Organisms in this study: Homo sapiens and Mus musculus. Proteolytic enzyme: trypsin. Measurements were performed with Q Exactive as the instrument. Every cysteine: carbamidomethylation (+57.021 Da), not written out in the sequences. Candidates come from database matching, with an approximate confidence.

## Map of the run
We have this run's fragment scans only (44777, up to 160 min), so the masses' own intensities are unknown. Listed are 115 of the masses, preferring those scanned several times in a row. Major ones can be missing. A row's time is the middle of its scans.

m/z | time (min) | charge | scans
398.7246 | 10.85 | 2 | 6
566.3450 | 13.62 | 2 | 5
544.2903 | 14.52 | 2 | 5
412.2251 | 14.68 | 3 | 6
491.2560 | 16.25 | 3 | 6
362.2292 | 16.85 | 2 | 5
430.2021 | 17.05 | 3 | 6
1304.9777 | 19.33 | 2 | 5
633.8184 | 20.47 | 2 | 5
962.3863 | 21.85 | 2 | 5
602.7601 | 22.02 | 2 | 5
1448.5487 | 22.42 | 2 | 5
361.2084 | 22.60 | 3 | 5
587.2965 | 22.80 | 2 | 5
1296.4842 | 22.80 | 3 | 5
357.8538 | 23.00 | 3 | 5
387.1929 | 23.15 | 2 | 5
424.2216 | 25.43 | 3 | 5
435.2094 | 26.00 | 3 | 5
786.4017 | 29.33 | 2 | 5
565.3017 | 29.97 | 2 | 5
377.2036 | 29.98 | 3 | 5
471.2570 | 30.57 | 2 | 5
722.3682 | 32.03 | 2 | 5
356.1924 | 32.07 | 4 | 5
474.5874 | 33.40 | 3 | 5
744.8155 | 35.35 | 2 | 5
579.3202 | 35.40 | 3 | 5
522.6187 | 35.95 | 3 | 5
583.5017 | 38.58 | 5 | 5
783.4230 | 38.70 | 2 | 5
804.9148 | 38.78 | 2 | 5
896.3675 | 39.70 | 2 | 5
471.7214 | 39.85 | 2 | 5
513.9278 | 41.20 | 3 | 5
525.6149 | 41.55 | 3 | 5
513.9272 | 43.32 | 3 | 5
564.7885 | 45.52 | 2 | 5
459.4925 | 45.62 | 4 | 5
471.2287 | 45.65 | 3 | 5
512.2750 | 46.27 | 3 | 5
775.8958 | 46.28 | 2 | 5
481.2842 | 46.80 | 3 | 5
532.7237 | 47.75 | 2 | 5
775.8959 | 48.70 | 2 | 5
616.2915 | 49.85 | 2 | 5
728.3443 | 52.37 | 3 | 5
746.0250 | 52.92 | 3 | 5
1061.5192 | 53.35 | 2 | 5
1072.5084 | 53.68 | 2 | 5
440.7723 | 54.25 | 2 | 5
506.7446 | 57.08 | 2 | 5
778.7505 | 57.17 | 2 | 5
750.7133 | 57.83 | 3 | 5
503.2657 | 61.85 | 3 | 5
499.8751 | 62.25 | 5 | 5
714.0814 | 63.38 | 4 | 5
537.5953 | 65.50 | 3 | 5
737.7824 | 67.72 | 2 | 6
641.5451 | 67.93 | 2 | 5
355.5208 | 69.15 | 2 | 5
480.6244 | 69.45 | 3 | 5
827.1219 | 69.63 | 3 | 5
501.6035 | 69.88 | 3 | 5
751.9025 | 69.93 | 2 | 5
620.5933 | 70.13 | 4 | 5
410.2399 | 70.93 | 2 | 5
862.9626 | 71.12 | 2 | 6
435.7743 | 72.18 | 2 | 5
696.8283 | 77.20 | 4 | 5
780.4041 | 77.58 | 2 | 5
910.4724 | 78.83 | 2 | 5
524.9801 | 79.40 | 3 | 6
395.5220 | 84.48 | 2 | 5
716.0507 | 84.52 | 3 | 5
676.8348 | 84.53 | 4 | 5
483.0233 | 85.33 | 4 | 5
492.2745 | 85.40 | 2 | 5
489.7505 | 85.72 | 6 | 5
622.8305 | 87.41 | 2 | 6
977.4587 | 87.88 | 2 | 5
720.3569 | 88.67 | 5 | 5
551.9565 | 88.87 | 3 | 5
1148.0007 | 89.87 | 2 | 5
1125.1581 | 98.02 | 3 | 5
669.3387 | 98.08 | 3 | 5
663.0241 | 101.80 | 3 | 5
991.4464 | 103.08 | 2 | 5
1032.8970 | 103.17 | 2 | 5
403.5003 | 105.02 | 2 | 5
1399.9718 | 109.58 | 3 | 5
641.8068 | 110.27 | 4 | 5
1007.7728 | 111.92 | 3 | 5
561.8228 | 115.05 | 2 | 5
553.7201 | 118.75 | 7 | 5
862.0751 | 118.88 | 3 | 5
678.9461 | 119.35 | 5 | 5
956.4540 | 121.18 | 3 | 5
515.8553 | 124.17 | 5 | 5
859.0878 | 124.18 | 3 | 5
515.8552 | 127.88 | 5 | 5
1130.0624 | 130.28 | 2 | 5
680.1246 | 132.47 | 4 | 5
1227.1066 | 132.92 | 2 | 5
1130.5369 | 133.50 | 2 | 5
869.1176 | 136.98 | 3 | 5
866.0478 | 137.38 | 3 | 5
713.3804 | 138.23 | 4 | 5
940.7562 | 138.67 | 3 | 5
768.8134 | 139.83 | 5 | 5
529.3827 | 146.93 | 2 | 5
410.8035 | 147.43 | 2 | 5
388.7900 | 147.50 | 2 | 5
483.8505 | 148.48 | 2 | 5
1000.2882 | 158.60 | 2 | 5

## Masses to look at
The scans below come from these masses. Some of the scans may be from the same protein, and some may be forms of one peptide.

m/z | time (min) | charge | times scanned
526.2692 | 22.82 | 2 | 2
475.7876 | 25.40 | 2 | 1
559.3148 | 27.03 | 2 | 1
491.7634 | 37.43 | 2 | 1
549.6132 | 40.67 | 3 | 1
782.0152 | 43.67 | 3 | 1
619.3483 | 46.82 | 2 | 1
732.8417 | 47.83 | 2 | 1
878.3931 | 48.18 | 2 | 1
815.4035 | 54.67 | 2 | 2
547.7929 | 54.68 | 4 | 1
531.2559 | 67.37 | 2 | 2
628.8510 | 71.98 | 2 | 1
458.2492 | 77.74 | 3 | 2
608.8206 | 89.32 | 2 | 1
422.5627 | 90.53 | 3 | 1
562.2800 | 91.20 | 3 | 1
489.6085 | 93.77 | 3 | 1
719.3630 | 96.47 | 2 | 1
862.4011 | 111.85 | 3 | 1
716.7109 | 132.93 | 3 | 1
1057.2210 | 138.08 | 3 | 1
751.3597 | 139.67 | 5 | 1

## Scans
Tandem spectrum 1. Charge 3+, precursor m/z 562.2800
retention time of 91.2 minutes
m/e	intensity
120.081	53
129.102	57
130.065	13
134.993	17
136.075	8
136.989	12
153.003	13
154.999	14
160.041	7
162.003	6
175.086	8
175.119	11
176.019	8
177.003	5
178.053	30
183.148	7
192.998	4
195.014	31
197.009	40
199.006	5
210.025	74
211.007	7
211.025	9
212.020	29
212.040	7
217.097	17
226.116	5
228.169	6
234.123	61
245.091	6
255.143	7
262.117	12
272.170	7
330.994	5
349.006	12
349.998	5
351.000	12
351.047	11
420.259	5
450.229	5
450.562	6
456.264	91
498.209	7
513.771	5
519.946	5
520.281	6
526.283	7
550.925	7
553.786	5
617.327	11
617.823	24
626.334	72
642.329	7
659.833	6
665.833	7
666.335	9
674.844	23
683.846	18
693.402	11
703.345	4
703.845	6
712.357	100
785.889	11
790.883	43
Peptide: NFGDQPDIRCPIPR (99%)
Protein: Splicing factor 3B subunit 3 (SF3B3, Q15393, Homo sapiens)
Peaks accounted for:
F immonium 120.081
y1+ 175.119
internal QP 226.116
a2+ 234.123
b2-NH3+ 245.091
y2-NH3+ 255.143
b2+ 262.117
y2+ 272.170
y7++ 456.264
y8++ 513.771
y9-NH3++ 553.786
y10-H2O++ 617.327
y10-NH3++ 617.823
y10++ 626.334
y5+ 642.329
y11-H2O++ 674.844
y11++ 683.846
y12-H2O++ 703.345
y12-NH3++ 703.845
y12++ 712.357
y13++ 785.889

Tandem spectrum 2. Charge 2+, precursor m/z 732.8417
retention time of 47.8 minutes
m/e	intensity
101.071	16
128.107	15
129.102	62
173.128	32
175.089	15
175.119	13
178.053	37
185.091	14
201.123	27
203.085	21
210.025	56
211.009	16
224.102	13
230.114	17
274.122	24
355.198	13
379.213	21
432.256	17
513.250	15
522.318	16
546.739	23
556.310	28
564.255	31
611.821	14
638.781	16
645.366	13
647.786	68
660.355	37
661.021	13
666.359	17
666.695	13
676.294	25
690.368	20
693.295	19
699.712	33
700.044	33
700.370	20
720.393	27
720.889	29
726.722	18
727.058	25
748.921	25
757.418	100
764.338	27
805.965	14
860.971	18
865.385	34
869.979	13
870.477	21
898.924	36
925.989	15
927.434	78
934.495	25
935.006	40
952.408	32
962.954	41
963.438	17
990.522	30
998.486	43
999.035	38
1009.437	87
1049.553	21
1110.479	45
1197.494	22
Peptide: LGPSTGSTAETQCR (99%)
Protein: Zinc finger CCCH domain-containing protein 13 (ZC3H13, Q5T200, Homo sapiens)
Peaks accounted for:
Q immonium 101.071
y1+ 175.119
b4+ 355.198
y10-H2O++ 546.739
y4+ 564.255
y12-H2O++ 638.781
y12++ 647.786
y13++ 676.294
y5+ 693.295
y6+ 764.338
y7+ 865.385
y8+ 952.408
y9+ 1009.437
y10+ 1110.479
y11+ 1197.494

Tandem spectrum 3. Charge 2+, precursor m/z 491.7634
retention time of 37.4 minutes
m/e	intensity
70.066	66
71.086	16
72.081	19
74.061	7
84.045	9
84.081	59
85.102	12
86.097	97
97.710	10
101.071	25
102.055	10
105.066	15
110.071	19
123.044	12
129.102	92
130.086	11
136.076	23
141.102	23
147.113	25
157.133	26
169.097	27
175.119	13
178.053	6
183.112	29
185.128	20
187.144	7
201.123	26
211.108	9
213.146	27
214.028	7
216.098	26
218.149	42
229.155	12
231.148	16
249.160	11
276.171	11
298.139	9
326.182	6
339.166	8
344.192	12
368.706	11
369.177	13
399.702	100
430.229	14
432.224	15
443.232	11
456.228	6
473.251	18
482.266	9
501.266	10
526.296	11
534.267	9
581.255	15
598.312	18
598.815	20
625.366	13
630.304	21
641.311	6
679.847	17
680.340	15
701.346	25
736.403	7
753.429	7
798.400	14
Peptide: IAPAEAPDAK (99%)
Protein: Insulin-like growth factor 2 mRNA-binding protein 3 (IGF2BP3, O00425, Homo sapiens)
Peaks accounted for:
P immonium 70.066
E-H2O immonium 84.045
K-NH3 immonium 84.081
L/I immonium 86.097
E immonium 102.055
y1-H2O+ 129.102
y1-NH3+ 130.086
y1+ 147.113
a2+ 157.133
b2+ 185.128
y2-NH3+ 201.123
y2+ 218.149
internal PAE 298.139
internal APAE 369.177
y8++ 399.702
y4+ 430.229
y5+ 501.266
internal PAEAPD 581.255
y6+ 630.304
y7+ 701.346
y8+ 798.400

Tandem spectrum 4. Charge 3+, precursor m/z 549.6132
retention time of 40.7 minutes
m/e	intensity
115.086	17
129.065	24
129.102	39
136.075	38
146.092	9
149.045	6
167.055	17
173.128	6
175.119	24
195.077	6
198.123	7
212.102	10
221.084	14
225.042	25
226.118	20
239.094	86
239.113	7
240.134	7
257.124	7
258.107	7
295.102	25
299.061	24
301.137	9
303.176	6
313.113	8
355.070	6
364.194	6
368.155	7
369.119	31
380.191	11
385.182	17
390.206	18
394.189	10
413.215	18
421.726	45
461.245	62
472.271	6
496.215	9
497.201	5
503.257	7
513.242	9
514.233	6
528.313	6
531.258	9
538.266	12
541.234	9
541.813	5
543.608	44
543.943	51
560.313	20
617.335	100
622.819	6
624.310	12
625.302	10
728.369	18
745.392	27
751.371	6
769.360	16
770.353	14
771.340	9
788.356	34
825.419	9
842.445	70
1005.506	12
Peptide: QQEQKYPQGVASQR (99%)
Protein: Insulin-like growth factor 2 mRNA-binding protein 2 (IGF2BP2, Q9Y6M1, Homo sapiens)
Peaks accounted for:
Y immonium 136.075
y1+ 175.119
internal PQ-CO 198.123
internal PQ 226.118
b2-H2O+ 239.113
b2+ 257.124
internal QE 258.107
y2+ 303.176
y7-H2O++ 364.194
b3-H2O+ 368.155
y3+ 390.206
b6-H2O++ 394.189
y8-NH3++ 413.215
y8++ 421.726
y4+ 461.245
b4-H2O+ 496.215
b4-NH3+ 497.201
y9++ 503.257
precursor-H2O+++ 543.608
precursor-H2O+++ isotope 543.943
y5+ 560.313
y6+ 617.335
y11-NH3++ 622.819
b5-H2O+ 624.310
y7-NH3+ 728.369
y7+ 745.392
y13-NH3++ 751.371
b6-NH3+ 788.356
y8-NH3+ 825.419
y8+ 842.445
y9+ 1005.506

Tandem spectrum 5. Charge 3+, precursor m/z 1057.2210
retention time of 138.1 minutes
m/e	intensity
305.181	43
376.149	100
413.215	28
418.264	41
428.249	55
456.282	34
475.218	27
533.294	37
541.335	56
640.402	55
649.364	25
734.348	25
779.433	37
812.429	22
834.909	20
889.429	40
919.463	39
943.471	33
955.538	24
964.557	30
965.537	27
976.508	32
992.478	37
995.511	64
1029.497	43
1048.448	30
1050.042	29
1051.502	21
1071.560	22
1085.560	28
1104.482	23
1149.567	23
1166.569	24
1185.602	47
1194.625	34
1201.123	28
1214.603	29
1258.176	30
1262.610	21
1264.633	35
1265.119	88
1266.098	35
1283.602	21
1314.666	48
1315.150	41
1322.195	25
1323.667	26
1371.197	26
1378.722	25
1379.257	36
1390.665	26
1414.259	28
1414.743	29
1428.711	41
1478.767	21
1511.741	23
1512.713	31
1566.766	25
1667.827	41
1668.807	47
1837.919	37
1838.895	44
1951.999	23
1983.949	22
Peptide: unassigned

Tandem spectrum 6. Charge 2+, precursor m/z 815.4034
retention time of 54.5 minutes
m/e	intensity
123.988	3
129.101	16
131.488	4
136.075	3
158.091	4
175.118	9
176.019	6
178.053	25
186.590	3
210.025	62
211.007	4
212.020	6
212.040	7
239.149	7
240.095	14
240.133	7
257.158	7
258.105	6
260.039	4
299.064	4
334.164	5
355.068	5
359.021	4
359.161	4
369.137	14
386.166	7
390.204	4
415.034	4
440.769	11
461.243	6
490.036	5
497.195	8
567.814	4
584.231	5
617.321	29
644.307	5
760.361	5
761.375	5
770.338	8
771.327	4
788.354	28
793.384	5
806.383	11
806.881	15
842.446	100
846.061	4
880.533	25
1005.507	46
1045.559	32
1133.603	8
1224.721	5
Against scan 4, the neutral mass is about 17.03 Da lighter. The peaks in common include scan 4's y1+, y3+, y4+, y6+, y8+ and y9+. Shifted by that mass: that scan's b2+ to 240.095.
Peptide: (pyro)-QQEQKYPQGVASQR (99%)
Protein: Insulin-like growth factor 2 mRNA-binding protein 2 (IGF2BP2, Q9Y6M1, Homo sapiens)
Peaks accounted for:
Y immonium 136.075
y1-NH3+ 158.091
y1+ 175.118
b2+ 240.095
internal QK 257.158
internal QE 258.105
b3+ 369.137
internal QEQ 386.166
y3+ 390.204
y4+ 461.243
b4+ 497.195
y6+ 617.321
a6+ 760.361
b6-H2O+ 770.338
b6-NH3+ 771.327
b6+ 788.354
precursor-H2O++ 806.383
precursor-NH3++ 806.881
y8+ 842.446
y9+ 1005.507
y10+ 1133.603

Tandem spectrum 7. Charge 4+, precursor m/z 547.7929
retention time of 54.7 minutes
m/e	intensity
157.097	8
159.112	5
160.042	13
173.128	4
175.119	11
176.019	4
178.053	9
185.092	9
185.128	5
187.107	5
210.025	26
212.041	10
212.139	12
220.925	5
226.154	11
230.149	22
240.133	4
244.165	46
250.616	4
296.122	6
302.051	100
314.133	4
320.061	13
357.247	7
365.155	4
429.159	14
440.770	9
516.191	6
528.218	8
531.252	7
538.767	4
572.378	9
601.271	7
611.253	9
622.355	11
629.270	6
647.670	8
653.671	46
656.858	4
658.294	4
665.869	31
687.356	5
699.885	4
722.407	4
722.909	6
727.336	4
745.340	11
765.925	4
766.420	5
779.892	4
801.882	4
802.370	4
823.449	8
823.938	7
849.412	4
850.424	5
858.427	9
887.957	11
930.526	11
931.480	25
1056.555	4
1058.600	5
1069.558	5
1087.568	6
Peptide: TKPSEDSLSGQKGDSVSKLPK (99%)
Protein: RNA-binding protein FXR2 (FXR2, P51116, Homo sapiens)
Peaks accounted for:
internal PS-CO 157.097
internal SV-CO 159.112
internal PS 185.092
internal SV 187.107
b2-H2O+ 212.139
y2-H2O+ 226.154
b2+ 230.149
y2+ 244.165
internal PSE-H2O 296.122
internal PSE 314.133
y3+ 357.247
internal PSED 429.159
internal PSEDS 516.191
y5+ 572.378
y12++ 622.355
y19+++ 653.671
y13-H2O++ 656.858
b6+ 658.294
y13++ 665.869
y14++ 722.407
y14++ isotope 722.909
b7-H2O+ 727.336
b7+ 745.340
y15++ 765.925
y15++ isotope 766.420
y16++ 823.449
b8+ 858.427
y17++ 887.957
y9+ 930.526
y18++ 931.480
y10+ 1058.600

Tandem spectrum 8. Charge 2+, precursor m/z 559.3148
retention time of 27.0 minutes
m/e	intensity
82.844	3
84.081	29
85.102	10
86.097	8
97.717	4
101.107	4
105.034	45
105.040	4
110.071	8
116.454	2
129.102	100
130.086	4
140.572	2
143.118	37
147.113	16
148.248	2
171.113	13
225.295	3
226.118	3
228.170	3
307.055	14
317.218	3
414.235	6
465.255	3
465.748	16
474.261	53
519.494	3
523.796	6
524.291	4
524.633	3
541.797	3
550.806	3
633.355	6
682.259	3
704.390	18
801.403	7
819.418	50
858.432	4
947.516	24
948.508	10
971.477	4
Peptide: AVKDATNTGIK (99%)
Protein: Methionine aminopeptidase 2 (METAP2, P50579, Homo sapiens)
Peaks accounted for:
K-NH3 immonium 84.081
L/I immonium 86.097
K immonium 101.107
y1-H2O+ 129.102
y1-NH3+ 130.086
a2+ 143.118
y1+ 147.113
b2+ 171.113
internal VK 228.170
y3+ 317.218
b4+ 414.235
y9-H2O++ 465.255
y9-NH3++ 465.748
y9++ 474.261
y10++ 523.796
precursor-NH3++ 550.806
y6+ 633.355
y7+ 704.390
b8+ 801.403
y8+ 819.418
b9+ 858.432
y9+ 947.516

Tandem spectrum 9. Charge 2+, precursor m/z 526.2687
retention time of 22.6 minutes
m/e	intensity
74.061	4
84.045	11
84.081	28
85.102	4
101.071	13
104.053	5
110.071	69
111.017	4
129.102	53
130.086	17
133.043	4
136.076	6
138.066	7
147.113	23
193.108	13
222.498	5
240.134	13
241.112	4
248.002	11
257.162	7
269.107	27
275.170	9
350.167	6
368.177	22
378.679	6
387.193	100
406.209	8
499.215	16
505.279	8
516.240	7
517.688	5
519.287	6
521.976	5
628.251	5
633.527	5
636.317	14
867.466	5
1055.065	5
Peptide: unassigned

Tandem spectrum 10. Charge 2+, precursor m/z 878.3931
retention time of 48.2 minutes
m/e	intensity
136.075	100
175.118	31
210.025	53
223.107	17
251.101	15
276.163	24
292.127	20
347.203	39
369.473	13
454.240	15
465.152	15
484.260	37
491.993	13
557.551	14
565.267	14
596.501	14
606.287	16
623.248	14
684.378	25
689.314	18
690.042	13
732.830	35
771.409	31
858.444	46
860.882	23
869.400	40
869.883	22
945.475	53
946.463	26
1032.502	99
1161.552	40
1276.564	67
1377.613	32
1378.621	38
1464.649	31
Peptide: AGYSTDESSSSSLHATR (99%)
Protein: RNA-binding protein FXR2 (FXR2, P51116, Homo sapiens)
Peaks accounted for:
Y immonium 136.075
y1+ 175.118
internal YS-CO 223.107
internal YS 251.101
y2+ 276.163
b3+ 292.127
y3+ 347.203
y4+ 484.260
y6+ 684.378
y13++ 689.314
y14++ 732.830
y7+ 771.409
y8+ 858.444
precursor-NH3++ 869.883
y9+ 945.475
y10+ 1032.502
y11+ 1161.552
y12+ 1276.564
y13+ 1377.613
y13+ isotope 1378.621
y14+ 1464.649

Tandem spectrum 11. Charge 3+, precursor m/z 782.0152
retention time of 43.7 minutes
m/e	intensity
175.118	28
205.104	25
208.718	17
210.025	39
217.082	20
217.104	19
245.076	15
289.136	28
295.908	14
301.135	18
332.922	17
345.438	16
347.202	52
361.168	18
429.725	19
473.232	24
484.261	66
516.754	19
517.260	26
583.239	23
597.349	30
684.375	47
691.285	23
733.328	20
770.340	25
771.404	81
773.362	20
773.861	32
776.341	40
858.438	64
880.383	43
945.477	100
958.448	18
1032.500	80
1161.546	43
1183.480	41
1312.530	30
Relative to scan 10, this peptide measures about 588.25 Da heavier. Recurring here: scan 10's y3+, y4+, y6+, y7+, y8+, y9+, y10+ and y11+. Shifted by that mass: scan 10's b3+ to 880.383 (b10+ here).
Peptide: GSGGSDKAGYSTDESSSSSLHATR (90%)
Protein: RNA-binding protein FXR2 (FXR2, P51116, Homo sapiens)
Peaks accounted for:
y1+ 175.118
internal TD 217.082
internal DE 245.076
y3+ 347.202
y8++ 429.725
y9++ 473.232
y4+ 484.261
y10++ 516.754
b13-H2O++ 583.239
y5+ 597.349
y6+ 684.375
b15-H2O++ 691.285
y7+ 771.404
precursor-NH3+++ 776.341
y8+ 858.438
b10+ 880.383
y9+ 945.477
y10+ 1032.500
y11+ 1161.546
b13+ 1183.480
b14+ 1312.530

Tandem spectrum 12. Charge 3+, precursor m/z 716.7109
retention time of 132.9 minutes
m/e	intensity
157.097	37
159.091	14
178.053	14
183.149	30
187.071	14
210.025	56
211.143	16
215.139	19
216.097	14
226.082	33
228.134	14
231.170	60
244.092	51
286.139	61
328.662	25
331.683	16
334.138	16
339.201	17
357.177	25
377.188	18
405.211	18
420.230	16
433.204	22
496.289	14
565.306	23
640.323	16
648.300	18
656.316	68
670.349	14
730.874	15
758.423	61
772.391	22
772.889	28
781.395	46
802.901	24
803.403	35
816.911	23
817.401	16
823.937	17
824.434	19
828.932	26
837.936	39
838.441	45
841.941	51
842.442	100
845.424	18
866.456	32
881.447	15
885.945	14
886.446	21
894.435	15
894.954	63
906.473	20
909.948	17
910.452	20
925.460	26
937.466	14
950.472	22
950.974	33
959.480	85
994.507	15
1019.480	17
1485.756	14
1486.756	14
Peptide: VGEFSGANKEKLEATINELV (99%)
Protein: Thioredoxin (TXN, P10599, Homo sapiens)
Peaks accounted for:
b2+ 157.097
internal SGA 216.097
y2+ 231.170
b3+ 286.139
internal GEF 334.138
internal INE 357.177
a4+ 405.211
b4+ 433.204
b7+ 648.300
b14++ 730.874
b15-H2O++ 772.391
b15-NH3++ 772.889
b15++ 781.395
b16-H2O++ 828.932
b16++ 837.936
b16++ isotope 838.441
b17-H2O++ 885.945
b17-NH3++ 886.446
b17++ 894.954
b18-H2O++ 950.472
b18-NH3++ 950.974
b18++ 959.480
b10+ 1019.480

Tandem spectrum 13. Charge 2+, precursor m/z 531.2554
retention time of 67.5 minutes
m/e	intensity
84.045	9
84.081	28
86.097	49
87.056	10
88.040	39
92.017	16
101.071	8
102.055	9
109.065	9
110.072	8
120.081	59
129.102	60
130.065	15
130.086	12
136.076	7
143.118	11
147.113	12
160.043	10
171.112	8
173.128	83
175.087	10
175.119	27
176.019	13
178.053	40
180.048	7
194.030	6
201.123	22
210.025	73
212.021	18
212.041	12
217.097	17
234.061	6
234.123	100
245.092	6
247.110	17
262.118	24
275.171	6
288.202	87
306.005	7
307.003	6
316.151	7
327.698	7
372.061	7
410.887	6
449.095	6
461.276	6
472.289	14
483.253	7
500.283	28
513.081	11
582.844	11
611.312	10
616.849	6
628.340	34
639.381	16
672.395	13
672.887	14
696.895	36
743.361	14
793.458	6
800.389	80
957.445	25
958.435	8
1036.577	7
Peptide: NFGDQPDIR (99%)
Protein: Splicing factor 3B subunit 3 (SF3B3, Q15393, Homo sapiens)
Peaks accounted for:
Q-NH3 immonium 84.045
L/I immonium 86.097
a1+ 87.056
D immonium 88.040
Q immonium 101.071
F immonium 120.081
y1+ 175.119
a2+ 234.123
b2-NH3+ 245.092
b2+ 262.118
y2+ 288.202
y4-NH3+ 483.253
y4+ 500.283
y5-NH3+ 611.312
y5+ 628.340
y6+ 743.361
y7+ 800.389
Likely co-fragmented peptide: SIDLKDKYKNIGAK, 3+, precursor 531.64. Ions: y1+ 147.113, b2+ 201.123, y3+ 275.171, b3+ 316.151, y7+ 793.458, y9+ 1036.577

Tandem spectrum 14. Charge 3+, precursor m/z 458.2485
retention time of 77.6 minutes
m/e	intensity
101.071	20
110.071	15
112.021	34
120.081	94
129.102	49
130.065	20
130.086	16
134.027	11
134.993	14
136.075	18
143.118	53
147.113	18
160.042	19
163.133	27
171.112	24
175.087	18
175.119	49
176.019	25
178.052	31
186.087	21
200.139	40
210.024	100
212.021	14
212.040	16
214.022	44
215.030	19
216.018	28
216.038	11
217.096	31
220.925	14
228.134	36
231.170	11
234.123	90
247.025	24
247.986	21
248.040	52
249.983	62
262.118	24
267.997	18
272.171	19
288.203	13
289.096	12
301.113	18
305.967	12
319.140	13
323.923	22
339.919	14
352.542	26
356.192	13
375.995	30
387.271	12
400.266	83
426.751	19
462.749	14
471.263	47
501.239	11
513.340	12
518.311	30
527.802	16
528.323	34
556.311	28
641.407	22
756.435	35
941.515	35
Peptide: NFGIGQDIQPKR (99%)
Protein: Large ribosomal subunit protein eL8 (RPL7A, P62424, Homo sapiens)
Peaks accounted for:
Q immonium 101.071
F immonium 120.081
y1+ 175.119
internal GIG 228.134
a2+ 234.123
b2+ 262.118
internal GQD 301.113
b3+ 319.140
internal GIGQ 356.192
y3+ 400.266
y8-NH3++ 462.749
y8++ 471.263
y9++ 527.802
y4+ 528.323
y10++ 556.311
y5+ 641.407
y6+ 756.435
y8+ 941.515

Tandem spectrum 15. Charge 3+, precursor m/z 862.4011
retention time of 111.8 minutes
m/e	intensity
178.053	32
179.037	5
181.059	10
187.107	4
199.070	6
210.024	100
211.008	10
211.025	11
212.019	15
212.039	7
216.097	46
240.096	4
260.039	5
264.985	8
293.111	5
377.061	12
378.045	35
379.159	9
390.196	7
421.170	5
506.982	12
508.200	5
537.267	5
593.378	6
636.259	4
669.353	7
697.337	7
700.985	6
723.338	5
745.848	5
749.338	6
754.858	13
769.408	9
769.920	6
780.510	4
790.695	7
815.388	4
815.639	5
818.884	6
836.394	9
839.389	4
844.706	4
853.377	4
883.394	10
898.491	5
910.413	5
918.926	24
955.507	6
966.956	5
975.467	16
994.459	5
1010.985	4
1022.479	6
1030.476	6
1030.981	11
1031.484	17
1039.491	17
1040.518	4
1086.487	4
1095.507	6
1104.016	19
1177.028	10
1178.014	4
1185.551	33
Peptide: SQYEQLAEQN(deam)RKDAEAWFNEK (95%)
Protein: Keratin, type I cytoskeletal 10 (KRT10, P13645, Homo sapiens) (or a close relative), a common contaminant
Peaks accounted for:
b2-NH3+ 199.070
b2+ 216.097
internal YE 293.111
b3+ 379.159
y3+ 390.196
internal QYE 421.170
b4+ 508.200
y4+ 537.267
b5+ 636.259
y11++ 697.337
y5+ 723.338
y12-H2O++ 745.848
b6+ 749.338
y12++ 754.858
y19+++ 790.695
y13++ 818.884
y15-NH3++ 910.413
y15++ 918.926
y16-NH3++ 966.956
y16++ 975.467
y8+ 994.459
y17-NH3++ 1030.981
y17-NH3++ isotope 1031.484
y17++ 1039.491
y18-NH3++ 1095.507
y18++ 1104.016
y19-NH3++ 1177.028
y19++ 1185.551

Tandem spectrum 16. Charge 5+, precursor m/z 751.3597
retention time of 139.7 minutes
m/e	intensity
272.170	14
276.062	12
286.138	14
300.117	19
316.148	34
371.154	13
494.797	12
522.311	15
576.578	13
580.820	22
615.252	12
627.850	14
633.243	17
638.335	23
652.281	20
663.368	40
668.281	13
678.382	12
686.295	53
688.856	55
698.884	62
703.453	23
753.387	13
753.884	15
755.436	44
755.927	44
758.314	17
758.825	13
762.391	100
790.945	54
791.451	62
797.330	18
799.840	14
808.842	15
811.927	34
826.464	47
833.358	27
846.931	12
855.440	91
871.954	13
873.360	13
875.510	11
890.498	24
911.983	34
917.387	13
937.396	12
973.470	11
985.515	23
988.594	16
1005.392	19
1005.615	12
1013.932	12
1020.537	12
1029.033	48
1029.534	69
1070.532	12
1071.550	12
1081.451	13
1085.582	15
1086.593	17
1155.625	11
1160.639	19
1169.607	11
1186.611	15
Peptide: no confident match

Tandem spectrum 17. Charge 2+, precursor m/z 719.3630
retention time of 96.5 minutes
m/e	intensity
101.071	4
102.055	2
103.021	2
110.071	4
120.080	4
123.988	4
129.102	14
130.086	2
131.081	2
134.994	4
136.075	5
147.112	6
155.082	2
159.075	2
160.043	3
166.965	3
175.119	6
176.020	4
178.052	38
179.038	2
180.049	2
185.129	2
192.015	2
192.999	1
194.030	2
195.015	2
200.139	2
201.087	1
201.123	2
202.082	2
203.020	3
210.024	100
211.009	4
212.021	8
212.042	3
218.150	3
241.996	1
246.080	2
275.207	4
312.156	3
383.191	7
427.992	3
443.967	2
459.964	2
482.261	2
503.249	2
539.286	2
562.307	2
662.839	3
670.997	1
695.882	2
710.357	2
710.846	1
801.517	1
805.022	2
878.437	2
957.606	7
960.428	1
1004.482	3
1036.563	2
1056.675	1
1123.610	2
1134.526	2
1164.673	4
Peptide: (ac)-ASNSSDVKEFLAK (80%); alternatively something unlisted (20%)
Protein: a variant or close relative of cAMP-dependent protein kinase catalytic subunit alpha (PRKACA, P17612, Homo sapiens), if the peptide is right
Peaks accounted for:
E immonium 102.055
F immonium 120.080
y1-H2O+ 129.102
y1-NH3+ 130.086
y1+ 147.112
y2-H2O+ 200.139
b2+ 201.087
y2-NH3+ 201.123
y2+ 218.150
y10++ 562.307
y12++ 662.839
precursor-H2O++ 710.357
precursor-NH3++ 710.846
b9+ 960.428
y9+ 1036.563
y10+ 1123.610

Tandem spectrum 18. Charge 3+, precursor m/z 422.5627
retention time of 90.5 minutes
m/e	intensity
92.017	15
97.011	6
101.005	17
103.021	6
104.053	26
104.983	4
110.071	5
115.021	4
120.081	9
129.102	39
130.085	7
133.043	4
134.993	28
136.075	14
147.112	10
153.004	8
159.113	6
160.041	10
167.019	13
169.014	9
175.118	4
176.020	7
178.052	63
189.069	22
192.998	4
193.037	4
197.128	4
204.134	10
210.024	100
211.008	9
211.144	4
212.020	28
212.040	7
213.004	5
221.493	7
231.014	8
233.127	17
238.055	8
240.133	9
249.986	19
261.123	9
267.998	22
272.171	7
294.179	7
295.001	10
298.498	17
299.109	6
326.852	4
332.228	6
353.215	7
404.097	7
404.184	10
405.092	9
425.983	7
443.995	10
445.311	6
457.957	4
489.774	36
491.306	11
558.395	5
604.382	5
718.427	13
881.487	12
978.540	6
Peptide: MGVPYCIIKGK (99%)
Protein: Large ribosomal subunit protein eL8 (RPL7A, P62424, Homo sapiens)
Peaks accounted for:
M immonium 104.053
y1-H2O+ 129.102
y1-NH3+ 130.085
C(cam) immonium 133.043
Y immonium 136.075
y1+ 147.112
b2+ 189.069
y2+ 204.134
y8+++ 326.852
y3+ 332.228
y4+ 445.311
y8++ 489.774
y5+ 558.395
y6+ 718.427
y7+ 881.487
y8+ 978.540

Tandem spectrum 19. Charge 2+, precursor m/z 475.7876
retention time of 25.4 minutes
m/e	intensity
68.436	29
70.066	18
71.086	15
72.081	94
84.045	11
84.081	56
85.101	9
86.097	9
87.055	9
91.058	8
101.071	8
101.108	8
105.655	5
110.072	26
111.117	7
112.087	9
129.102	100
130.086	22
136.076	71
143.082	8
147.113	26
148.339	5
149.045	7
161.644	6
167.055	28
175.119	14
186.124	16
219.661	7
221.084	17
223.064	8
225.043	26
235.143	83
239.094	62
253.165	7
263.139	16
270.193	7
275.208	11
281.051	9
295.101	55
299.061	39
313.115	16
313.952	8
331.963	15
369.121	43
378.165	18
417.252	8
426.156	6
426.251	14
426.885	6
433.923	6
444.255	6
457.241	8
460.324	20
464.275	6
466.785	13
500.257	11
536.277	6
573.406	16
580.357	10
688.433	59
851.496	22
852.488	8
Peptide: VYDLGKKK (99%)
Protein: Splicing factor 3B subunit 3 (SF3B3, Q15393, Homo sapiens)
Peaks accounted for:
V immonium 72.081
K-NH3 immonium 84.081
L/I immonium 86.097
K immonium 101.108
y1-H2O+ 129.102
y1-NH3+ 130.086
Y immonium 136.076
y1+ 147.113
a2+ 235.143
b2+ 263.139
y2+ 275.208
b3+ 378.165
y7++ 426.251
y4+ 460.324
precursor-H2O++ 466.785
y5+ 573.406
y6+ 688.433
y7+ 851.496

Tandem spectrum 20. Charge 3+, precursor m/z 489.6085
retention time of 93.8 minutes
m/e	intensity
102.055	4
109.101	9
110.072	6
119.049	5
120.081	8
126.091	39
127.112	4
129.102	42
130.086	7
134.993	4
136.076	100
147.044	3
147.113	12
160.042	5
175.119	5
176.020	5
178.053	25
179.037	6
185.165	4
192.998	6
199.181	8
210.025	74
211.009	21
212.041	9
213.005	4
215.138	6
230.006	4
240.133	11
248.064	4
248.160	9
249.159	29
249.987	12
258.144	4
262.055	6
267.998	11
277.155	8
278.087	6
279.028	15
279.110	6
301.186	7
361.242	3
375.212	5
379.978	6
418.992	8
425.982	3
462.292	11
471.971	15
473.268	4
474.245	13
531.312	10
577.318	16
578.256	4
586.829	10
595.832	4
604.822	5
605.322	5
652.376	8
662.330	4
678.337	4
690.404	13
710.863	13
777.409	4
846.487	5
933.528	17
Peptide: YLEKSGVLDTLTK (99%)
Protein: c-Myc-binding protein (MYCBP, Q99417, Homo sapiens)
Peaks accounted for:
E immonium 102.055
y1-H2O+ 129.102
y1-NH3+ 130.086
Y immonium 136.076
y1+ 147.113
y2+ 248.160
a2+ 249.159
b2+ 277.155
y3+ 361.242
y4+ 462.292
y10++ 531.312
y5+ 577.318
y11-H2O++ 586.829
y11++ 595.832
y12++ 652.376
b6+ 678.337
y6+ 690.404
b7+ 777.409
y8+ 846.487
y9+ 933.528

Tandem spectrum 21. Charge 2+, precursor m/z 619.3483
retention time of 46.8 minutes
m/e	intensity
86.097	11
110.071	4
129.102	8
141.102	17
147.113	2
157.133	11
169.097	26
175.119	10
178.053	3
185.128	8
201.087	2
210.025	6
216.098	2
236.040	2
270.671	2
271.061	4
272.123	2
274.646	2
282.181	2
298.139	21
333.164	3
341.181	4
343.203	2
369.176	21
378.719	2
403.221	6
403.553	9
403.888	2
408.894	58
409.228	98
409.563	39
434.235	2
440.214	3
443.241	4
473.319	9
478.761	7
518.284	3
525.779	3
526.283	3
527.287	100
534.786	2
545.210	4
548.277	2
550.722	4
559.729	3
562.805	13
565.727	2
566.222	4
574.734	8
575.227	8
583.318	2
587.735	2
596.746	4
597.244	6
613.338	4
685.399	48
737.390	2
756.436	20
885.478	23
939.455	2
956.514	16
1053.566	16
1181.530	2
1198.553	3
Relative to scan 3, the neutral mass is about 255.17 Da heavier. Shared peaks include that scan's b2+. Moved by the same mass: that scan's y2+ to 473.319 (y4+ here), y4+ to 685.399 (y6+ here), y5+ to 756.436 (y7+ here), y6+ to 885.478 (y8+ here), y7+ to 956.514 (y9+ here).
Peptide: IAPAEAPDAKVR (99%)
Protein: Insulin-like growth factor 2 mRNA-binding protein 3 (IGF2BP3, O00425, Homo sapiens)
Peaks accounted for:
L/I immonium 86.097
internal AP-CO 141.102
a2+ 157.133
internal AP 169.097
y1+ 175.119
b2+ 185.128
internal AE 201.087
internal AEA 272.123
b3+ 282.181
internal PAE 298.139
y6++ 343.203
internal APAE 369.176
y7++ 378.719
y8-H2O++ 434.235
y8++ 443.241
y4+ 473.319
y9++ 478.761
y10-H2O++ 518.284
y10++ 527.287
y11++ 562.805
y6+ 685.399
y7+ 756.436
y8+ 885.478
y9+ 956.514
y10+ 1053.566

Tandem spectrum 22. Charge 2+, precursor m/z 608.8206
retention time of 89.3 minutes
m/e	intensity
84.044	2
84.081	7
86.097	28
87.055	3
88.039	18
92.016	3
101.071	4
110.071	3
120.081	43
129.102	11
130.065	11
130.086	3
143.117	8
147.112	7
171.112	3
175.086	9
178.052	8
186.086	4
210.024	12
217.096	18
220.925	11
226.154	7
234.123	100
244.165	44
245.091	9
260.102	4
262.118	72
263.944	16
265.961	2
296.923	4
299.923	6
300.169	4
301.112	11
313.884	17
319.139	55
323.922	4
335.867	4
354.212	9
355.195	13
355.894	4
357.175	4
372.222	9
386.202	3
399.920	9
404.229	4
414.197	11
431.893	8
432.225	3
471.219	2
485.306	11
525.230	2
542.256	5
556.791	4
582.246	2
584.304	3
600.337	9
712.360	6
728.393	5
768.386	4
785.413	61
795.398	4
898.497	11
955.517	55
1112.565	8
Relative to scan 14, the neutral mass is about 156.10 Da lighter. The peaks in common include that scan's b2+ and b3+. Shifted by that mass: that scan's y3+ to 244.165 (y2+ here), y4+ to 372.222 (y3+ here), y5+ to 485.306 (y4+ here), y6+ to 600.337 (y5+ here), y8+ to 785.413 (y7+ here).
Peptide: NFGIGQDIQPK (99%)
Protein: Large ribosomal subunit protein eL8 (RPL7A, P62424, Homo sapiens)
Peaks accounted for:
Q-NH3 immonium 84.044
K-NH3 immonium 84.081
L/I immonium 86.097
a1+ 87.055
D immonium 88.039
Q immonium 101.071
F immonium 120.081
y1-H2O+ 129.102
y1-NH3+ 130.086
internal GI-CO 143.117
y1+ 147.112
internal GI 171.112
internal GQ 186.086
y2-H2O+ 226.154
a2+ 234.123
y2+ 244.165
b2-NH3+ 245.091
b2+ 262.118
internal GQD 301.112
b3+ 319.139
y3-H2O+ 354.212
y3-NH3+ 355.195
internal QDI 357.175
y3+ 372.222
a4+ 404.229
internal IGQD 414.197
b4+ 432.225
y4+ 485.306
y5+ 600.337
y6+ 728.393
y7-NH3+ 768.386
y7+ 785.413
y8+ 898.497
y9+ 955.517

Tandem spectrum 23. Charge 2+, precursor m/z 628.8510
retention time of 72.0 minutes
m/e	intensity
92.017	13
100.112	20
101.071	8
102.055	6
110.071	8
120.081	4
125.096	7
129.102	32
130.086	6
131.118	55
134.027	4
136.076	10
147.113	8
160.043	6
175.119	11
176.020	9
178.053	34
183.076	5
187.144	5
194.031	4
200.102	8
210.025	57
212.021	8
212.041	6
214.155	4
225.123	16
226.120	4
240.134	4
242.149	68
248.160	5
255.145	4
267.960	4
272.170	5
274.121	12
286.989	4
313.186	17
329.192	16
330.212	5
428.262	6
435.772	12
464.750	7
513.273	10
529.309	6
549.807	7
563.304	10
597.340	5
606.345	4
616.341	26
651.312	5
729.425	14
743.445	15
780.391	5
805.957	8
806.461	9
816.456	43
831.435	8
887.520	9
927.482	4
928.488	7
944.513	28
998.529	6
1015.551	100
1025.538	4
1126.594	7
Peptide: LQAQSLSTVGPR (99%)
Protein: U4/U6.U5 tri-snRNP-associated protein 1 (SART1, O43290, Homo sapiens)
Peaks accounted for:
Q immonium 101.071
y1+ 175.119
internal QA 200.102
a2+ 214.155
b2-NH3+ 225.123
b2+ 242.149
y2-NH3+ 255.145
y2+ 272.170
b3+ 313.186
y3+ 329.192
y4+ 428.262
y5+ 529.309
y11-H2O++ 563.304
y6+ 616.341
y7+ 729.425
y8+ 816.456
y9-NH3+ 927.482
y9+ 944.513
y10-NH3+ 998.529
y10+ 1015.551
y11-NH3+ 1126.594

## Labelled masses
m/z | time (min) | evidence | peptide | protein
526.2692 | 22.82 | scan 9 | no label | -
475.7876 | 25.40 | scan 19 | VYDLGKKK | SF3B3
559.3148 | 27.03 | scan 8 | AVKDATNTGIK | METAP2
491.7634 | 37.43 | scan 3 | IAPAEAPDAK | IGF2BP3
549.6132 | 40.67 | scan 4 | QQEQKYPQGVASQR | IGF2BP2
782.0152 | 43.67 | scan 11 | GSGGSDKAGYSTDESSSSSLHATR | FXR2
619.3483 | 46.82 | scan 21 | IAPAEAPDAKVR | IGF2BP3
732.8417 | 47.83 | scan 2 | LGPSTGSTAETQCR | ZC3H13
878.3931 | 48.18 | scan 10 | AGYSTDESSSSSLHATR | FXR2
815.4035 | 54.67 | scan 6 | (pyro)-QQEQKYPQGVASQR | IGF2BP2
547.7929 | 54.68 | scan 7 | TKPSEDSLSGQKGDSVSKLPK | FXR2
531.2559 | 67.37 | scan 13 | NFGDQPDIR | SF3B3
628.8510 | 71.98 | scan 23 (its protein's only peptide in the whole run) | LQAQSLSTVGPR | SART1 (rests on one peptide)
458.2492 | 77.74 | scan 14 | NFGIGQDIQPKR | RPL7A
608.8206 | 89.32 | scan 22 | NFGIGQDIQPK | RPL7A
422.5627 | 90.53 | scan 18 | MGVPYCIIKGK | RPL7A
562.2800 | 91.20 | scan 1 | NFGDQPDIRCPIPR | SF3B3
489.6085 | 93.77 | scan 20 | YLEKSGVLDTLTK | MYCBP
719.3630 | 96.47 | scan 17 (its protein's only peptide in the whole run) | (ac)-ASNSSDVKEFLAK (uncertain) | a variant or close relative of PRKACA, if the peptide is right (rests on one peptide)
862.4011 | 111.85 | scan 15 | SQYEQLAEQN(deam)RKDAEAWFNEK | KRT10 of Homo sapiens (or a close relative), a contaminant
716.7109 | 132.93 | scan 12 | VGEFSGANKEKLEATINELV | TXN
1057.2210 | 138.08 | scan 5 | no label | -
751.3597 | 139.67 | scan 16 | no label | -

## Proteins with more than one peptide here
- Scans 1, 13 and 19: 3 peptides of Splicing factor 3B subunit 3 (SF3B3, Q15393, Homo sapiens). These scans cover residues 260-273 and 969-976 of its 1217 residues.
- Scans 3 and 21: 2 peptides of Insulin-like growth factor 2 mRNA-binding protein 3 (IGF2BP3, O00425, Homo sapiens). These scans cover residues 441-452 of its 579 residues.
- Scans 7, 10 and 11: 3 peptides of RNA-binding protein FXR2 (FXR2, P51116, Homo sapiens). These scans cover residues 400-423 and 631-651 of its 673 residues.
- Scans 14, 18 and 22: 3 peptides of Large ribosomal subunit protein eL8 (RPL7A, P62424, Homo sapiens). These scans cover residues 38-49 and 177-187 of its 266 residues.